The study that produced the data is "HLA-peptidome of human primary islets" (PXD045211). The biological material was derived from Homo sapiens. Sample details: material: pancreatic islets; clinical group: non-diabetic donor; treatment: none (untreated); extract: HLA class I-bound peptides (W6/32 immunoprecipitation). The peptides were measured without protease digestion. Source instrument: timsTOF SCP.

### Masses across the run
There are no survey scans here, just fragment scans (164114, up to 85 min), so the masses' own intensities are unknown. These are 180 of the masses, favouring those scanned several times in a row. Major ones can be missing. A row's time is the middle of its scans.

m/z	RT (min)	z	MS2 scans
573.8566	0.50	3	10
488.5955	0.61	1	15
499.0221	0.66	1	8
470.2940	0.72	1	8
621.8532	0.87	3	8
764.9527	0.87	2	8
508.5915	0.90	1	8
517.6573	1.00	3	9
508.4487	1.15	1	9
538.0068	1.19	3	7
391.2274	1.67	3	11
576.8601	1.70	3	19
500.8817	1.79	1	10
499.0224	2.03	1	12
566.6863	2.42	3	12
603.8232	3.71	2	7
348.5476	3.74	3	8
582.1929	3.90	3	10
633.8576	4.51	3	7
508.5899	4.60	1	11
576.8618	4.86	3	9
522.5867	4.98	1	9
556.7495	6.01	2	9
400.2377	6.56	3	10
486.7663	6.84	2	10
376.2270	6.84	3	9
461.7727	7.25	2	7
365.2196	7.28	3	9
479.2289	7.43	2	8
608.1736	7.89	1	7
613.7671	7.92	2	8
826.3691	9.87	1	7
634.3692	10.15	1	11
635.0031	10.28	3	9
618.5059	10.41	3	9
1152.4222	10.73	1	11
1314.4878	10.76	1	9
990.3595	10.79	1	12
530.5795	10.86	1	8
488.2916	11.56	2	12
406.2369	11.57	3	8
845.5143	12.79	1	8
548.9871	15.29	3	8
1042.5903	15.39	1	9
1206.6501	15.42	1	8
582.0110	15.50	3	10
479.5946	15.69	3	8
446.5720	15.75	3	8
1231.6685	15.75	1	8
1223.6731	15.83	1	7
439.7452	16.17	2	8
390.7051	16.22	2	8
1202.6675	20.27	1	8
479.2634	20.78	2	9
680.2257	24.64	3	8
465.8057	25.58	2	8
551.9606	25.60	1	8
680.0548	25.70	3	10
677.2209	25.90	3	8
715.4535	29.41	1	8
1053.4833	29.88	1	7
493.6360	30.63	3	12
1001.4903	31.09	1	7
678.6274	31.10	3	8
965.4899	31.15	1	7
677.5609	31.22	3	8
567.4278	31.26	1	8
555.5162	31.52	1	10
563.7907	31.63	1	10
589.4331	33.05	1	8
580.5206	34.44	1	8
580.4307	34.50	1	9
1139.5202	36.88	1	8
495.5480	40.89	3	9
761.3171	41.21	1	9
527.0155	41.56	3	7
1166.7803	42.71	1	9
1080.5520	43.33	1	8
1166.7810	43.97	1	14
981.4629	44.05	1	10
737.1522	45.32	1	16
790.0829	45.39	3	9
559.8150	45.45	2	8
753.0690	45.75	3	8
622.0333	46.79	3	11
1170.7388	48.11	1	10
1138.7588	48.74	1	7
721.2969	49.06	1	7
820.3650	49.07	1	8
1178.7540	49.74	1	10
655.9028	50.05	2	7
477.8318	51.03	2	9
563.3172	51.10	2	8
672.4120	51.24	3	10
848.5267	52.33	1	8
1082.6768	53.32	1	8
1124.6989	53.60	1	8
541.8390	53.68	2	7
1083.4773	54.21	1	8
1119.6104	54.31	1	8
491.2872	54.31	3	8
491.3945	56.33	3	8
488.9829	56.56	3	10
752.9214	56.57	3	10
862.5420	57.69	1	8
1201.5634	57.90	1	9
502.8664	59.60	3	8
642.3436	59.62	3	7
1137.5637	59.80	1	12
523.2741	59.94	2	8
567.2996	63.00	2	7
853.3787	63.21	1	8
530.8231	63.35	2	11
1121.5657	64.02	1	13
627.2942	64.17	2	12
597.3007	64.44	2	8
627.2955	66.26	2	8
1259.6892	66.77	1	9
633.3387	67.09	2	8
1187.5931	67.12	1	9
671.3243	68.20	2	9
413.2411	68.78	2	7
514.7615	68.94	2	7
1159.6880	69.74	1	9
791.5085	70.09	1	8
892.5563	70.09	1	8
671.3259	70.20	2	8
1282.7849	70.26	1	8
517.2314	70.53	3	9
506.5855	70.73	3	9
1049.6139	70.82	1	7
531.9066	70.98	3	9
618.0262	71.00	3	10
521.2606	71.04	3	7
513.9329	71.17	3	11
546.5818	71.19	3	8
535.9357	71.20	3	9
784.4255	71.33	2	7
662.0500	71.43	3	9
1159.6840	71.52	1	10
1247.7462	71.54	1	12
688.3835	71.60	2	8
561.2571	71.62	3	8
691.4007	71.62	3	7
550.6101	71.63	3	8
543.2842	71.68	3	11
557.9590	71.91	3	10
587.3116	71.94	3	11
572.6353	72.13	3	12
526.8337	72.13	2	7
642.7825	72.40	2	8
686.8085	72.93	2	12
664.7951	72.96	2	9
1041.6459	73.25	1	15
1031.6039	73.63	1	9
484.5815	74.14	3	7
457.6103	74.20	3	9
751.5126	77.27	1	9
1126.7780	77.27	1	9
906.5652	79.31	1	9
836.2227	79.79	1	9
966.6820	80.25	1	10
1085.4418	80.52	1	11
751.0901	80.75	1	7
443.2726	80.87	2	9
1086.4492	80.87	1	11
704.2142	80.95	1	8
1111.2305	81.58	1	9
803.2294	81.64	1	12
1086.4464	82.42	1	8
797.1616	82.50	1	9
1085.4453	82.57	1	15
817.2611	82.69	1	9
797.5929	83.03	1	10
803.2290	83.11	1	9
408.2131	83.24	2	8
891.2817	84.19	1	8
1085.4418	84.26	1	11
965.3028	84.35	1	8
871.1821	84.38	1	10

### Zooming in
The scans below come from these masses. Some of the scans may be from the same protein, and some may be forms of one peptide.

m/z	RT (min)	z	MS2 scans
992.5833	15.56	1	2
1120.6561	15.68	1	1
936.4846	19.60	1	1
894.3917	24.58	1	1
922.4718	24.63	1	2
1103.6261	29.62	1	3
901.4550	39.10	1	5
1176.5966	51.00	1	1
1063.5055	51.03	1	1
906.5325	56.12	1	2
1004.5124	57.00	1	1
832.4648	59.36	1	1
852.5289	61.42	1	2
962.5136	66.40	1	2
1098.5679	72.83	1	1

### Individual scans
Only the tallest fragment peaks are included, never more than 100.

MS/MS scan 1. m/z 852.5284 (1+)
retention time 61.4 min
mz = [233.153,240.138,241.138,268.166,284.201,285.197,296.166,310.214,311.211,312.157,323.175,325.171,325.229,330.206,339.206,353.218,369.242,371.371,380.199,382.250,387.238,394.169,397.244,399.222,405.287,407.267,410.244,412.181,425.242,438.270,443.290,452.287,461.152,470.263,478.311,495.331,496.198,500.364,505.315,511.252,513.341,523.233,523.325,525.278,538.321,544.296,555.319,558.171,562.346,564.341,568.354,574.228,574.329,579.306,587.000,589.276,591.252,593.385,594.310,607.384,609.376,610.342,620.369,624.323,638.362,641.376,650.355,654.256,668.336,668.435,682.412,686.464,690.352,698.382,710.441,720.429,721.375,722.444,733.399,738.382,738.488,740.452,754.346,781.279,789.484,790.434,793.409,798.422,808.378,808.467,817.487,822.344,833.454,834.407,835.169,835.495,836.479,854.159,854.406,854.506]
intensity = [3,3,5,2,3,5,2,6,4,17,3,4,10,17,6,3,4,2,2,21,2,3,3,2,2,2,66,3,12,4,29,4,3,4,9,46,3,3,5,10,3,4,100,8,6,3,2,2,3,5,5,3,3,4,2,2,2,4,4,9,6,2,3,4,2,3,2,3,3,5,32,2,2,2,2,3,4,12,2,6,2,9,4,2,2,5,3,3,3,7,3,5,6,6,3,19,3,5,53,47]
Hits:
- GLPAALPTL - 90%
- LQPALPTL - 5%
The evidence is split between these peptides.
Protein: Glutathione hydrolase 6 (GGT6, Q6P531)
Interpreted peaks (top candidate): 233.15 y2 | 330.21 y3 | 443.29 y4 | 682.41 y7 | 268.17 b3 | 339.21 b4 | 410.24 b5 | 523.33 b6 | 620.37 b7 | 505.32 b6-H2O | 311.21 a4 | 382.25 a5 | 495.33 a6 | 835.50 precursor-NH3 | 240.14 int PAA | 353.22 int LPAA

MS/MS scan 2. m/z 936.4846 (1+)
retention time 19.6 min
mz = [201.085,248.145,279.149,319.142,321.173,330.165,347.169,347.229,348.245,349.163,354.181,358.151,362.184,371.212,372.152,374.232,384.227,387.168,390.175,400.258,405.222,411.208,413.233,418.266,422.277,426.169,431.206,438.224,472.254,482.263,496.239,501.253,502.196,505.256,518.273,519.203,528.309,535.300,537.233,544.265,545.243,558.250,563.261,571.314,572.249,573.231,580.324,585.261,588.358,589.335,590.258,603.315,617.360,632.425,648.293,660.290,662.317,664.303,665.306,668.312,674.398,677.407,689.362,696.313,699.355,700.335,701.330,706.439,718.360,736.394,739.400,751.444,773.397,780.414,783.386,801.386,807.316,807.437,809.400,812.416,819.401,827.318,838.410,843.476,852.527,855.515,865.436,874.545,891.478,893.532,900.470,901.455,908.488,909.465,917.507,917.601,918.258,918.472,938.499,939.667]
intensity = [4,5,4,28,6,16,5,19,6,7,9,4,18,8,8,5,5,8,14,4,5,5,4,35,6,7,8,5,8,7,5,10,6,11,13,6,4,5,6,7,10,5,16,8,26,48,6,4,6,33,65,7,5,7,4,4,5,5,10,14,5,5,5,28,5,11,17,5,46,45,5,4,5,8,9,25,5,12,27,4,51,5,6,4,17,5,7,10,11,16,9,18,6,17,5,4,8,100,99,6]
Hits:
- EAFGNAKTV - 99%
Protein: Myosin-9 (MYH9, P35579) (or a close relative)
Interpreted peaks: 347.23 y3 | 418.27 y4 | 589.34 y6 | 736.39 y7 | 807.44 y8 | 201.09 b2 | 590.26 b6 | 718.36 b7 | 819.40 b8 | 400.26 y4-H2O | 571.31 y6-H2O | 387.17 b4-H2O | 502.20 b5-NH3 | 572.25 b6-H2O | 573.23 b6-NH3 | 700.34 b7-H2O | 701.33 b7-NH3 | 801.39 b8-H2O | 918.47 precursor-H2O | 319.14 int FGN | 390.18 int AFGN

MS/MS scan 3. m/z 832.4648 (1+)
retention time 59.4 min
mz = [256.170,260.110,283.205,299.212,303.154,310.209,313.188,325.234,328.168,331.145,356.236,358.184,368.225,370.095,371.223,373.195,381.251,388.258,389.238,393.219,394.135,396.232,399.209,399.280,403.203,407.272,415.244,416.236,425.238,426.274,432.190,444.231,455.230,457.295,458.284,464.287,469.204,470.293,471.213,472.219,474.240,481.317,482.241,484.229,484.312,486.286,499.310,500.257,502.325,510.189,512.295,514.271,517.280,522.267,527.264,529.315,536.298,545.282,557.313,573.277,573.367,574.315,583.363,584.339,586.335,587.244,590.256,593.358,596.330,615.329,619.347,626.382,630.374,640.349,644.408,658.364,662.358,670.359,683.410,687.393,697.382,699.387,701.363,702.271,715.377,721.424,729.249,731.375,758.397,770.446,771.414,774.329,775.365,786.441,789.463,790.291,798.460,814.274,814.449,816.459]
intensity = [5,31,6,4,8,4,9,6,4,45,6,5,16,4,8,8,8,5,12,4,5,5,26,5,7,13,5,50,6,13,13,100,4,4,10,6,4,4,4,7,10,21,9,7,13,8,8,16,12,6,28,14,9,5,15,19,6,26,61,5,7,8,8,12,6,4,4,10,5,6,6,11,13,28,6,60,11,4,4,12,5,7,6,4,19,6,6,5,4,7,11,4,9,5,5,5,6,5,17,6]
Hits:
- GMAALLTGV - 98%
Protein: Transmembrane protein 238 (TMEM238, C9JI98)
Interpreted peaks: 389.24 y4 | 502.33 y5 | 573.37 y6 | 644.41 y7 | 260.11 b3 | 331.15 b4 | 444.23 b5 | 557.31 b6 | 658.36 b7 | 715.38 b8 | 371.22 y4-H2O | 484.31 y5-H2O | 626.38 y7-H2O | 640.35 b7-H2O | 697.38 b8-H2O | 303.15 a4 | 416.24 a5 | 529.32 a6 | 630.37 a7 | 687.39 a8 | 814.45 precursor-H2O | 256.17 int AAL

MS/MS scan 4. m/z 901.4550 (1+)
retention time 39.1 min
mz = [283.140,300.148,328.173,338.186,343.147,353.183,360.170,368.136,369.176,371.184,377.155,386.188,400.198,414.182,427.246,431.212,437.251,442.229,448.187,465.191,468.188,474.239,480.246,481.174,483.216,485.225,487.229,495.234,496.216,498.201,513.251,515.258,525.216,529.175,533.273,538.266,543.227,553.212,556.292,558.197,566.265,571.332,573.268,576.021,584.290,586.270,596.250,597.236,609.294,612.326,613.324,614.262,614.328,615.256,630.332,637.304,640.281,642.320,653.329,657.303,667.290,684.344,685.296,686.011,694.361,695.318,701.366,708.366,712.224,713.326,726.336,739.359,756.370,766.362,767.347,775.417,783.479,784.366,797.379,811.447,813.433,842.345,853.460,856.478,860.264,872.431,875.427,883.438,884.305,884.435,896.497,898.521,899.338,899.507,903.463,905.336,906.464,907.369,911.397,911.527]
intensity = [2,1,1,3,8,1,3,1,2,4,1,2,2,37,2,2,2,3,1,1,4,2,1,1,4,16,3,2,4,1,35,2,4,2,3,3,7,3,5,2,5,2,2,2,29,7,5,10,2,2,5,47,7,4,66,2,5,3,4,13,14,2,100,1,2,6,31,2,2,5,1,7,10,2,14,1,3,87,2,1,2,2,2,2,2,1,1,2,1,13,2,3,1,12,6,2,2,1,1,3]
Hits:
- AEAPNMAVV - 99%
Protein: G/T mismatch-specific thymine DNA glycosylase (TDG, Q13569)
Interpreted peaks: 533.27 y5 | 630.33 y6 | 701.37 y7 | 369.18 b4 | 483.22 b5 | 614.26 b6 | 685.30 b7 | 784.37 b8 | 684.34 y7-NH3 | 596.25 b6-H2O | 597.24 b6-NH3 | 667.29 b7-H2O | 766.36 b8-H2O | 767.35 b8-NH3 | 586.27 a6 | 657.30 a7 | 756.37 a8 | 883.44 precursor-H2O | 283.14 int APN | 343.15 int PNM | 414.18 int APNM | 513.25 int PNMAV | 615.26 b6 isotope

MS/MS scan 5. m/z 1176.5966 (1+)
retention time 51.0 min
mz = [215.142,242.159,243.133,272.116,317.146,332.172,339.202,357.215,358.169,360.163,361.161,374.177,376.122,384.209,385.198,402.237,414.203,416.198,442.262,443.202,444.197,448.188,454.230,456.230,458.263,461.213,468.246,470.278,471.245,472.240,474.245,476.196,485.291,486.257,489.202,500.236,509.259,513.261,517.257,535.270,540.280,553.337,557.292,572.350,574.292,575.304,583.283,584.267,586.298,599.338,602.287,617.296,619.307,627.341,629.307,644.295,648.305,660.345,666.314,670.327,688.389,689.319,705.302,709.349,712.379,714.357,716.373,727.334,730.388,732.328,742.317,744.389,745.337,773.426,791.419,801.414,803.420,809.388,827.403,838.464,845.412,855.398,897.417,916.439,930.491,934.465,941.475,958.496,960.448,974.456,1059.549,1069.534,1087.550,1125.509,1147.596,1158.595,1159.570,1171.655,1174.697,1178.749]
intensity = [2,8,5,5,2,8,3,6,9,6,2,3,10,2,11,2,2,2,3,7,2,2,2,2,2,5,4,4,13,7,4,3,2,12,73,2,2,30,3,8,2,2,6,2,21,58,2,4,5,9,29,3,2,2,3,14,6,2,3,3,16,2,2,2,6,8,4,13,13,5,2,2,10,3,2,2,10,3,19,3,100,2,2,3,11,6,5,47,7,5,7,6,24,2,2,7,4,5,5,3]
Hits:
- LEMDLKDLEA - 99%
Protein: Myosin-9 (MYH9, P35579)
Interpreted peaks: 575.30 y5 | 688.39 y6 | 803.42 y7 | 934.47 y8 | 243.13 b2 | 374.18 b3 | 489.20 b4 | 602.29 b5 | 730.39 b6 | 845.41 b7 | 958.50 b8 | 1087.55 b9 | 557.29 y5-H2O | 916.44 y8-H2O | 584.27 b5-H2O | 712.38 b6-H2O | 827.40 b7-H2O | 941.48 b8-NH3 | 1069.53 b9-H2O | 215.14 a2 | 461.21 a4 | 574.29 a5 | 930.49 a8 | 1059.55 a9 | 1158.60 precursor-H2O | 1159.57 precursor-NH3 | 357.22 int DLK | 360.16 int MDL | 376.12 int EMD | 472.24 int DLKD | 486.26 int KDLE | 361.16 int MDL isotope

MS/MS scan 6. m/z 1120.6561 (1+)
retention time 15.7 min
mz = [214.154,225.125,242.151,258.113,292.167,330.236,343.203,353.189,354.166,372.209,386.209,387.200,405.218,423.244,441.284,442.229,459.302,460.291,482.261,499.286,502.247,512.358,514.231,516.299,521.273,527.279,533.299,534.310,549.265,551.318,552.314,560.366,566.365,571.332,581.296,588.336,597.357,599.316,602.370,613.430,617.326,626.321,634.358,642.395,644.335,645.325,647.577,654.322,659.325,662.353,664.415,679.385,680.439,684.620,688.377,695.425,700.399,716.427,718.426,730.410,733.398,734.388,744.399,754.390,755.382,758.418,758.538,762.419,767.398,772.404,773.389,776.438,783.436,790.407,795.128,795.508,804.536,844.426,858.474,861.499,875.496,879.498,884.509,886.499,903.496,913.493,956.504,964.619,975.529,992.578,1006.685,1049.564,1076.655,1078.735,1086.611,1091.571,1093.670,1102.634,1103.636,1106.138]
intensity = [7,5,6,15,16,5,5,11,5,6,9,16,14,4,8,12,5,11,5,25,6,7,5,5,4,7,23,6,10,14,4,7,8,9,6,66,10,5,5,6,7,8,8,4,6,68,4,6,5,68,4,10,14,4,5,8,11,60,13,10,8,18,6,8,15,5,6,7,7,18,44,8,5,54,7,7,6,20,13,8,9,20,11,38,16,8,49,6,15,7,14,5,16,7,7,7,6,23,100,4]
Hits:
- QLYKEQLAK - 99%
Protein: Myosin-9 (MYH9, P35579)
Interpreted peaks: 588.34 y5 | 716.43 y6 | 879.50 y7 | 992.58 y8 | 242.15 b2 | 405.22 b3 | 662.35 b5 | 790.41 b6 | 903.50 b7 | 441.28 y4-H2O | 644.34 b5-H2O | 645.33 b5-NH3 | 772.40 b6-H2O | 773.39 b6-NH3 | 214.15 a2 | 634.36 a5 | 762.42 a6 | 875.50 a7 | 1102.63 precursor-H2O | 258.11 int EQ | 292.17 int YK | 386.21 int KEQ | 442.23 int EQLA | 499.29 int KEQL | 549.27 int YKEQ

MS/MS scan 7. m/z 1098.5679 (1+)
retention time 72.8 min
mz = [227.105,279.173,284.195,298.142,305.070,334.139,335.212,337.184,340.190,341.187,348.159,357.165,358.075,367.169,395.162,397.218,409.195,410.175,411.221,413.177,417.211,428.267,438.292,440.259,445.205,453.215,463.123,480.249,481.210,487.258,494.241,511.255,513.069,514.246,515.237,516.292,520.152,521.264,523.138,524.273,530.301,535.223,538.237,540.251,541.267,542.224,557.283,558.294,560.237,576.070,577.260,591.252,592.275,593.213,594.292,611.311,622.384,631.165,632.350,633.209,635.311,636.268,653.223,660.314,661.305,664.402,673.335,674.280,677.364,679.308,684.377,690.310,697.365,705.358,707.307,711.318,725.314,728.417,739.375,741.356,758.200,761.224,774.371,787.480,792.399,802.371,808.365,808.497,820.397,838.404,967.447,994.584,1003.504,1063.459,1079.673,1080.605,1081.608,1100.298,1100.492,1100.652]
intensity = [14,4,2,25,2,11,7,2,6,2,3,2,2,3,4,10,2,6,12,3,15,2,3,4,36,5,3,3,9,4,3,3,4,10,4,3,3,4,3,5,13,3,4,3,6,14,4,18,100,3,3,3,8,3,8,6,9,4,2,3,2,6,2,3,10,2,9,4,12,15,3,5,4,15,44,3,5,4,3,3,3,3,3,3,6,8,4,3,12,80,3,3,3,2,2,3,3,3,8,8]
Hits:
- FLPEAFDFI - 99%
Protein: Deaminated glutathione amidase (NIT1, Q86X76)
Interpreted peaks: 279.17 y2 | 541.27 y4 | 741.36 y6 | 838.40 y7 | 487.26 b4 | 558.29 b5 | 705.36 b6 | 820.40 b7 | 967.45 b8 | 594.29 y5-H2O | 802.37 b7-H2O | 530.30 a5 | 677.36 a6 | 792.40 a7 | 298.14 int PEA | 334.14 int AFD | 340.19 int LPE | 348.16 int EAF | 410.18 int FDF | 411.22 int LPEA | 445.21 int PEAF | 481.21 int AFDF | 560.24 int PEAFD | 707.31 int PEAFDF | 341.19 int LPE isotope

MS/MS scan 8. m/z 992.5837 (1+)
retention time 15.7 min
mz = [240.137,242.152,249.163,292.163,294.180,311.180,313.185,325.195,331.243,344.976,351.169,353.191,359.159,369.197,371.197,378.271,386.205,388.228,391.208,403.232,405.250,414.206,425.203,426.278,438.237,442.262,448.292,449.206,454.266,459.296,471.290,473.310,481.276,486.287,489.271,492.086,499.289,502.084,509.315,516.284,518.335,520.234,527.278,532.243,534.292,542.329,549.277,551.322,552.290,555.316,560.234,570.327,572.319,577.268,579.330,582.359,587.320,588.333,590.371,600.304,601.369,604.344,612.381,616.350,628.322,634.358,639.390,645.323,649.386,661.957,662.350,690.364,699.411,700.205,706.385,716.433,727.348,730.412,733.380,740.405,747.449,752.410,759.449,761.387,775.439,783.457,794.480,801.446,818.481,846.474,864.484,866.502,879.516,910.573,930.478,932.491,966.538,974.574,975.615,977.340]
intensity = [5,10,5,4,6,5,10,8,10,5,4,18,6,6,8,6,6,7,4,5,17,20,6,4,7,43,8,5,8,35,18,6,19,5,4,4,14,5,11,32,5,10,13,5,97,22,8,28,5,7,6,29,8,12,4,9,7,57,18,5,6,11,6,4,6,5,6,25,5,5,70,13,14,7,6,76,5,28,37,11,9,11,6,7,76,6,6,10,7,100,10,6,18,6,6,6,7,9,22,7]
Compared with scan 6, this peptide measures about 128.07 Da lighter. Shared peaks include scan 6's y5, y6 and y7. Shifted by that mass: that scan's b5 to 534.29 (b4 here), b6 to 662.35 (b5 here), b7 to 775.44 (b6 here).
Hits:
- LYKEQLAK - 99%
Protein: Myosin-9 (MYH9, P35579)
Interpreted peaks: 331.24 y3 | 459.30 y4 | 588.33 y5 | 716.43 y6 | 879.52 y7 | 405.25 b3 | 534.29 b4 | 662.35 b5 | 775.44 b6 | 846.47 b7 | 442.26 y4-NH3 | 570.33 y5-H2O | 699.41 y6-NH3 | 516.28 b4-H2O | 645.32 b5-NH3 | 249.16 a2 | 634.36 a5 | 747.45 a6 | 818.48 a7 | 974.57 precursor-H2O | 242.15 int QL | 292.16 int YK | 313.19 int QLA | 371.20 int EQL | 386.21 int KEQ | 499.29 int KEQL | 549.28 int YKEQ

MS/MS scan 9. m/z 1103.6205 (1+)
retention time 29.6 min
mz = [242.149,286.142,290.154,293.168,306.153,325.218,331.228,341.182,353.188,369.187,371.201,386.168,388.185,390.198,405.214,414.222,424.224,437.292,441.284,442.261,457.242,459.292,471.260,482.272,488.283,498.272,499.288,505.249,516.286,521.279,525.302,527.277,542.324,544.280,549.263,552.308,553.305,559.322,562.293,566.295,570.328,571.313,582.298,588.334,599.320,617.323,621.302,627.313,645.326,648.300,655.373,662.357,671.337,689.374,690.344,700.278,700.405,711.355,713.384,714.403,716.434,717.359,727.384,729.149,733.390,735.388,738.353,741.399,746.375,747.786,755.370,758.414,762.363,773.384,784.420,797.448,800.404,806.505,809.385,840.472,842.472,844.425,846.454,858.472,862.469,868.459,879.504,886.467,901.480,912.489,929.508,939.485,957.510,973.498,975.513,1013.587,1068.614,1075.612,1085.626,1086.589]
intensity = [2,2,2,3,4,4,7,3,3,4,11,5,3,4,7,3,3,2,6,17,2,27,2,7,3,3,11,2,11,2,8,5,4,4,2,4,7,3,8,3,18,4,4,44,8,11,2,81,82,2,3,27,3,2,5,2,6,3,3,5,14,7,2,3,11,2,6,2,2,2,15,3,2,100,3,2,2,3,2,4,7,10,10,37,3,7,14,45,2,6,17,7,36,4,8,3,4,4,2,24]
Compared with scan 6, this peptide measures about 17.04 Da lighter. Recurring here: scan 6's y5, y6 and y7. Shifted by that mass: that scan's b3 to 388.19, b5 to 645.33, b6 to 773.38, b7 to 886.47.
Hits:
- [Gln->pyro-Glu]-QLYKEQLAK - 99%
Protein: Myosin-9 (MYH9, P35579)
Interpreted peaks: 331.23 y3 | 459.29 y4 | 588.33 y5 | 716.43 y6 | 879.50 y7 | 388.19 b3 | 516.29 b4 | 645.33 b5 | 773.38 b6 | 886.47 b7 | 957.51 b8 | 441.28 y4-H2O | 442.26 y4-NH3 | 570.33 y5-H2O | 571.31 y5-NH3 | 862.47 y7-NH3 | 498.27 b4-H2O | 627.31 b5-H2O | 755.37 b6-H2O | 868.46 b7-H2O | 939.49 b8-H2O | 488.28 a4 | 617.32 a5 | 858.47 a7 | 929.51 a8 | 1085.63 precursor-H2O | 1086.59 precursor-NH3 | 242.15 int QL | 499.29 int KEQL | 549.26 int YKEQ

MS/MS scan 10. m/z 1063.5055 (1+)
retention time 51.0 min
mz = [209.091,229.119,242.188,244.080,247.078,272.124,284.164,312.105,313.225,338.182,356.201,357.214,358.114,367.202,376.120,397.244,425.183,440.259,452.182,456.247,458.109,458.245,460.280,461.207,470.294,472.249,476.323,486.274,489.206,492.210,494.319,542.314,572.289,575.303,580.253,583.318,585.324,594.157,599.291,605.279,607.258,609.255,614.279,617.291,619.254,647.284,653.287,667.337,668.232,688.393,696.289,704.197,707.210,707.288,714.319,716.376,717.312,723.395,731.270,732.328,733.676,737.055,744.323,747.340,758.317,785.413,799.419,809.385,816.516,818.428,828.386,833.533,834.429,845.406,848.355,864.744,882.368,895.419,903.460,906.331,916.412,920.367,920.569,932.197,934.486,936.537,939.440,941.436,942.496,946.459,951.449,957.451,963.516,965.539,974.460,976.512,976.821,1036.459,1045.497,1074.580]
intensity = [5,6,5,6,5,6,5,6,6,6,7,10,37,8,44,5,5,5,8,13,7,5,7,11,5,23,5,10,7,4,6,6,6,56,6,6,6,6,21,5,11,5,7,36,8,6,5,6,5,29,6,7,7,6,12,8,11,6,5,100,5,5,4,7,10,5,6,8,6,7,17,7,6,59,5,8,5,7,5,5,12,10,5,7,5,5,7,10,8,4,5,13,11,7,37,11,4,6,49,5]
Against scan 5, this peptide measures about 113.09 Da lighter. Shared peaks include that scan's y5 and y6. Shifted by that mass: that scan's b4 to 376.12 (b3 here), b5 to 489.21 (b4 here), b6 to 617.29 (b5 here), b7 to 732.33 (b6 here), b8 to 845.41 (b7 here).
Hits:
- EMDLKDLEA - 99%
Protein: Myosin-9 (MYH9, P35579)
Interpreted peaks: 575.30 y5 | 688.39 y6 | 376.12 b3 | 489.21 b4 | 617.29 b5 | 732.33 b6 | 845.41 b7 | 974.46 b8 | 785.41 y7-H2O | 599.29 b5-H2O | 714.32 b6-H2O | 828.39 b7-NH3 | 461.21 a4 | 946.46 a8 | 1045.50 precursor-H2O | 229.12 int DL | 242.19 int LK | 247.08 int MD | 357.21 int DLK | 470.29 int LKDL | 472.25 int DLKD

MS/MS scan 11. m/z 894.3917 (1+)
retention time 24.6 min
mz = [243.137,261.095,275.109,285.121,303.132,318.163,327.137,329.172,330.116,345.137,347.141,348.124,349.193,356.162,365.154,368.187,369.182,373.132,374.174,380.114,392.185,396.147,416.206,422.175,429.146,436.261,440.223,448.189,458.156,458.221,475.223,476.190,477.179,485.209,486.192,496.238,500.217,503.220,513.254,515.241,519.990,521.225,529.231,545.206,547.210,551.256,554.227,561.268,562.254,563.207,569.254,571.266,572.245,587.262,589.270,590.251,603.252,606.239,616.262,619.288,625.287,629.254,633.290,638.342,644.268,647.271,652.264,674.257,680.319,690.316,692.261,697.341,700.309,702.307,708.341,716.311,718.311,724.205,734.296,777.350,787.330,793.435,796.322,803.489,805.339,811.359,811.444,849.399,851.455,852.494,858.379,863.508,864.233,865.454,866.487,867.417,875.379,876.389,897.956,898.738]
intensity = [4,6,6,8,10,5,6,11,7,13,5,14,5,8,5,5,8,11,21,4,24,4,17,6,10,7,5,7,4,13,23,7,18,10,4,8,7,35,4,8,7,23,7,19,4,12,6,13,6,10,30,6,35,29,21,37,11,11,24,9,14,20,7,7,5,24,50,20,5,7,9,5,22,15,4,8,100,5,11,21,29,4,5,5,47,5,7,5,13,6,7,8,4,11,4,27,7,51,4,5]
Hits:
- LEMESGASA - 99%
Protein: Alanine--tRNA ligase, cytoplasmic (AARS1, P49588)
Interpreted peaks: 392.19 y5 | 521.23 y6 | 652.26 y7 | 243.14 b2 | 374.17 b3 | 503.22 b4 | 590.25 b5 | 647.27 b6 | 718.31 b7 | 805.34 b8 | 485.21 b4-H2O | 572.25 b5-H2O | 629.25 b6-H2O | 700.31 b7-H2O | 787.33 b8-H2O | 475.22 a4 | 562.25 a5 | 619.29 a6 | 690.32 a7 | 777.35 a8 | 876.39 precursor-H2O | 261.10 int EM | 303.13 int SGAS | 330.12 int MES-H2O | 345.14 int ESGA | 348.12 int MES

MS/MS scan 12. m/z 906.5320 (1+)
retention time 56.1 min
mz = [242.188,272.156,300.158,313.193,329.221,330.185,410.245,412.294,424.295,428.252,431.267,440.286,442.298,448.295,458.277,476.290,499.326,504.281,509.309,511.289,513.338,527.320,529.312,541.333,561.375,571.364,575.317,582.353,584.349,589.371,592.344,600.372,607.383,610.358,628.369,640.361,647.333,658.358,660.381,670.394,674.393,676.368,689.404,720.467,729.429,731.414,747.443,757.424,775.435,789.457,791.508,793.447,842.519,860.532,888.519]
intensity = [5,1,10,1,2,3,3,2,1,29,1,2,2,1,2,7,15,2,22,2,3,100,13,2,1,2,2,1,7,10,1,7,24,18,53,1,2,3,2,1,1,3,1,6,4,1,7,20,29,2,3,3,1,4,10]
Hits:
- DALKVTFL - 99%
Protein: Retrotransposon Gag-like protein 8A (RTL8A, Q9BWD3) (or a close relative)
Interpreted peaks: 607.38 y5 | 720.47 y6 | 791.51 y7 | 300.16 b3 | 428.25 b4 | 527.32 b5 | 628.37 b6 | 775.44 b7 | 589.37 y5-H2O | 410.25 b4-H2O | 509.31 b5-H2O | 610.36 b6-H2O | 757.42 b7-H2O | 499.33 a5 | 600.37 a6 | 747.44 a7 | 888.52 precursor-H2O | 242.19 int LK | 329.22 int KVT | 412.29 int ALKV | 442.30 int LKVT | 476.29 int KVTF

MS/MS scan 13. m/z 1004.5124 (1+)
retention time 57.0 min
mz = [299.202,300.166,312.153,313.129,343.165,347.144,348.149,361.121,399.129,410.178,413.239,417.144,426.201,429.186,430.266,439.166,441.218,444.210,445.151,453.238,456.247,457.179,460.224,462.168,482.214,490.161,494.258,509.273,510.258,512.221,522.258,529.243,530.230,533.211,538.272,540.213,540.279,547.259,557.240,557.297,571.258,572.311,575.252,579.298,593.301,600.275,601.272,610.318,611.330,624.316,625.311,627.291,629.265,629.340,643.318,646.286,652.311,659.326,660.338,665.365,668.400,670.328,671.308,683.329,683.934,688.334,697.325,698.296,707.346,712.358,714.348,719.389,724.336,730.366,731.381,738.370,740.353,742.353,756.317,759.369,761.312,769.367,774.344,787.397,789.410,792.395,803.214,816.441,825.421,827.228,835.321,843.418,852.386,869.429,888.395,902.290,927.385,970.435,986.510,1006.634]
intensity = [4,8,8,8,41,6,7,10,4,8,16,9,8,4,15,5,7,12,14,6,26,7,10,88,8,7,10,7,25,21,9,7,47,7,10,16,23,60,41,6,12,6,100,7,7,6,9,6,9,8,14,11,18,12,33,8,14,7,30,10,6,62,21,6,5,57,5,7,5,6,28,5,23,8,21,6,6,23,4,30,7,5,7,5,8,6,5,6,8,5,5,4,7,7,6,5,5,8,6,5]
Hits:
- TMNDLLAQV - 99%
Protein: AP-1 complex subunit gamma-like 2 (AP1G2, O75843)
Interpreted peaks: 430.27 y4 | 347.14 b3 | 462.17 b4 | 575.25 b5 | 688.33 b6 | 759.37 b7 | 413.24 y4-NH3 | 557.24 b5-H2O | 670.33 b6-H2O | 671.31 b6-NH3 | 742.35 b7-NH3 | 869.43 b8-H2O | 547.26 a5 | 660.34 a6 | 731.38 a7 | 986.51 precursor-H2O | 343.17 int NDL | 361.12 int MND | 456.25 int NDLL

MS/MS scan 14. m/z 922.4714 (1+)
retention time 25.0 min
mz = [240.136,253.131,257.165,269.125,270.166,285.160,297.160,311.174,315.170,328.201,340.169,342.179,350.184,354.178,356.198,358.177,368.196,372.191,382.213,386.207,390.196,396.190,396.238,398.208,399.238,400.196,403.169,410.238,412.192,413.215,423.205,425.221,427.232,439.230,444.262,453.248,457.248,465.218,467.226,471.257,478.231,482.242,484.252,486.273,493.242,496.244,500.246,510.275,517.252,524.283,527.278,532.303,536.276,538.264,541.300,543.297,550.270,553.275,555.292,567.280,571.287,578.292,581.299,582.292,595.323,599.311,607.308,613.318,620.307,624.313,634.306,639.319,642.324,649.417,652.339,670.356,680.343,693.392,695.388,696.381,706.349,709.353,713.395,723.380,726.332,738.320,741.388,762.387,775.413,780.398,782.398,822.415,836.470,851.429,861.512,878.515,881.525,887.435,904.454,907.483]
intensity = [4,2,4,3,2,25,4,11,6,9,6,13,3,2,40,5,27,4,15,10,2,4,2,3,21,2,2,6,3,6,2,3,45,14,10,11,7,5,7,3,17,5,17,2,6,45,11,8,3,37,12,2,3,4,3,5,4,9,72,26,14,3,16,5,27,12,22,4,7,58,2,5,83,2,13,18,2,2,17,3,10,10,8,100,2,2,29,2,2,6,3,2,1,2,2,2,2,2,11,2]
Hits:
- AAAAAAQSVY - 98%
Protein: Glutathione peroxidase 1 (GPX1, P07203)
Interpreted peaks: 496.24 y4 | 567.28 y5 | 709.35 y7 | 780.40 y8 | 851.43 y9 | 285.16 b4 | 356.20 b5 | 427.23 b6 | 555.29 b7 | 642.32 b8 | 741.39 b9 | 478.23 y4-H2O | 620.31 y6-H2O | 762.39 y8-H2O | 538.26 b7-NH3 | 624.31 b8-H2O | 723.38 b9-H2O | 257.17 a4 | 328.20 a5 | 399.24 a6 | 713.40 a9 | 904.45 precursor-H2O | 297.16 int QSV-H2O | 315.17 int QSV | 342.18 int AAAQ | 358.18 int AAQS | 386.21 int AQSV

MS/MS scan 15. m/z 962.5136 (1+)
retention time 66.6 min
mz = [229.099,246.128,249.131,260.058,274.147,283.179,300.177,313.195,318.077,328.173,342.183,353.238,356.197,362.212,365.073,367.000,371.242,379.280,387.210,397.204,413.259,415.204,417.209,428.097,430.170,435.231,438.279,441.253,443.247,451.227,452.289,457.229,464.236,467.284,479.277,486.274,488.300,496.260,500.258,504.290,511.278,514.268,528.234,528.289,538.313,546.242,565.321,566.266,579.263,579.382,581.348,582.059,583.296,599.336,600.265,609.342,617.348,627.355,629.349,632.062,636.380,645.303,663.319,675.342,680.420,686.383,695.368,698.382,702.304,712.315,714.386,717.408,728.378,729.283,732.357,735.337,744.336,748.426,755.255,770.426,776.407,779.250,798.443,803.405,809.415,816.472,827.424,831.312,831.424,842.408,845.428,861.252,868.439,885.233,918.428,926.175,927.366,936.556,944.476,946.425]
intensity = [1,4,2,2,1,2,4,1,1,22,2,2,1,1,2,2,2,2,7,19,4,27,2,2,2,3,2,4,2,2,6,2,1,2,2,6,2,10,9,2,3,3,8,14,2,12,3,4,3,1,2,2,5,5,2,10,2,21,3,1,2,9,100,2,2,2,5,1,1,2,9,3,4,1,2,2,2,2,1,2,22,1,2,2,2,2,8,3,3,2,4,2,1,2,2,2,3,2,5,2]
Hits:
- SVLPMVSMV - 98%
Protein: Nucleoplasmin-2 (NPM2, Q86SE8)
Interpreted peaks: 249.13 y2 | 435.23 y4 | 566.27 y5 | 663.32 y6 | 776.41 y7 | 528.29 b5 | 627.36 b6 | 714.39 b7 | 845.43 b8 | 417.21 y4-H2O | 645.30 y6-H2O | 609.34 b6-H2O | 827.42 b8-H2O | 686.38 a7 | 944.48 precursor-H2O | 229.10 int PM | 328.17 int PMV | 342.18 int LPM | 415.20 int PMVS | 441.25 int VLPM | 546.24 int PMVSM

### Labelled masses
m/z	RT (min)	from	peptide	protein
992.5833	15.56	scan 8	LYKEQLAK	MYH9
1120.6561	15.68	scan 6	QLYKEQLAK	MYH9
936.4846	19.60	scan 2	EAFGNAKTV	MYH9 (or a close relative)
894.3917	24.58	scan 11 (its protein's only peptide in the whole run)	LEMESGASA	AARS1 (rests on one peptide)
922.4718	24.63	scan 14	AAAAAAQSVY	GPX1
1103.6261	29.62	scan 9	[Gln->pyro-Glu]-QLYKEQLAK	MYH9
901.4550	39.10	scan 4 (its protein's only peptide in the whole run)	AEAPNMAVV	TDG (rests on one peptide)
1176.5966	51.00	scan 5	LEMDLKDLEA	MYH9
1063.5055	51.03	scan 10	EMDLKDLEA	MYH9
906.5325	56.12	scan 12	DALKVTFL	RTL8A (or a close relative)
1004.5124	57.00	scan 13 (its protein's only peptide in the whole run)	TMNDLLAQV	AP1G2 (rests on one peptide)
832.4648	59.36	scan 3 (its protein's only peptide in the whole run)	GMAALLTGV	TMEM238 (rests on one peptide)
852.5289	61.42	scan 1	GLPAALPTL	GGT6
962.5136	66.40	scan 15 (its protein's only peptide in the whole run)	SVLPMVSMV	NPM2 (rests on one peptide)
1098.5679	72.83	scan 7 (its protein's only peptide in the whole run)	FLPEAFDFI	NIT1 (rests on one peptide)

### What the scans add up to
- Scans 2, 5, 6, 8, 9 and 10: 5 peptides of Myosin-9 (MYH9, P35579). These scans cover residues 219-227, 648-656 and 1615-1624 of its 1960 residues. 1 of the peptides could also come from a close relative.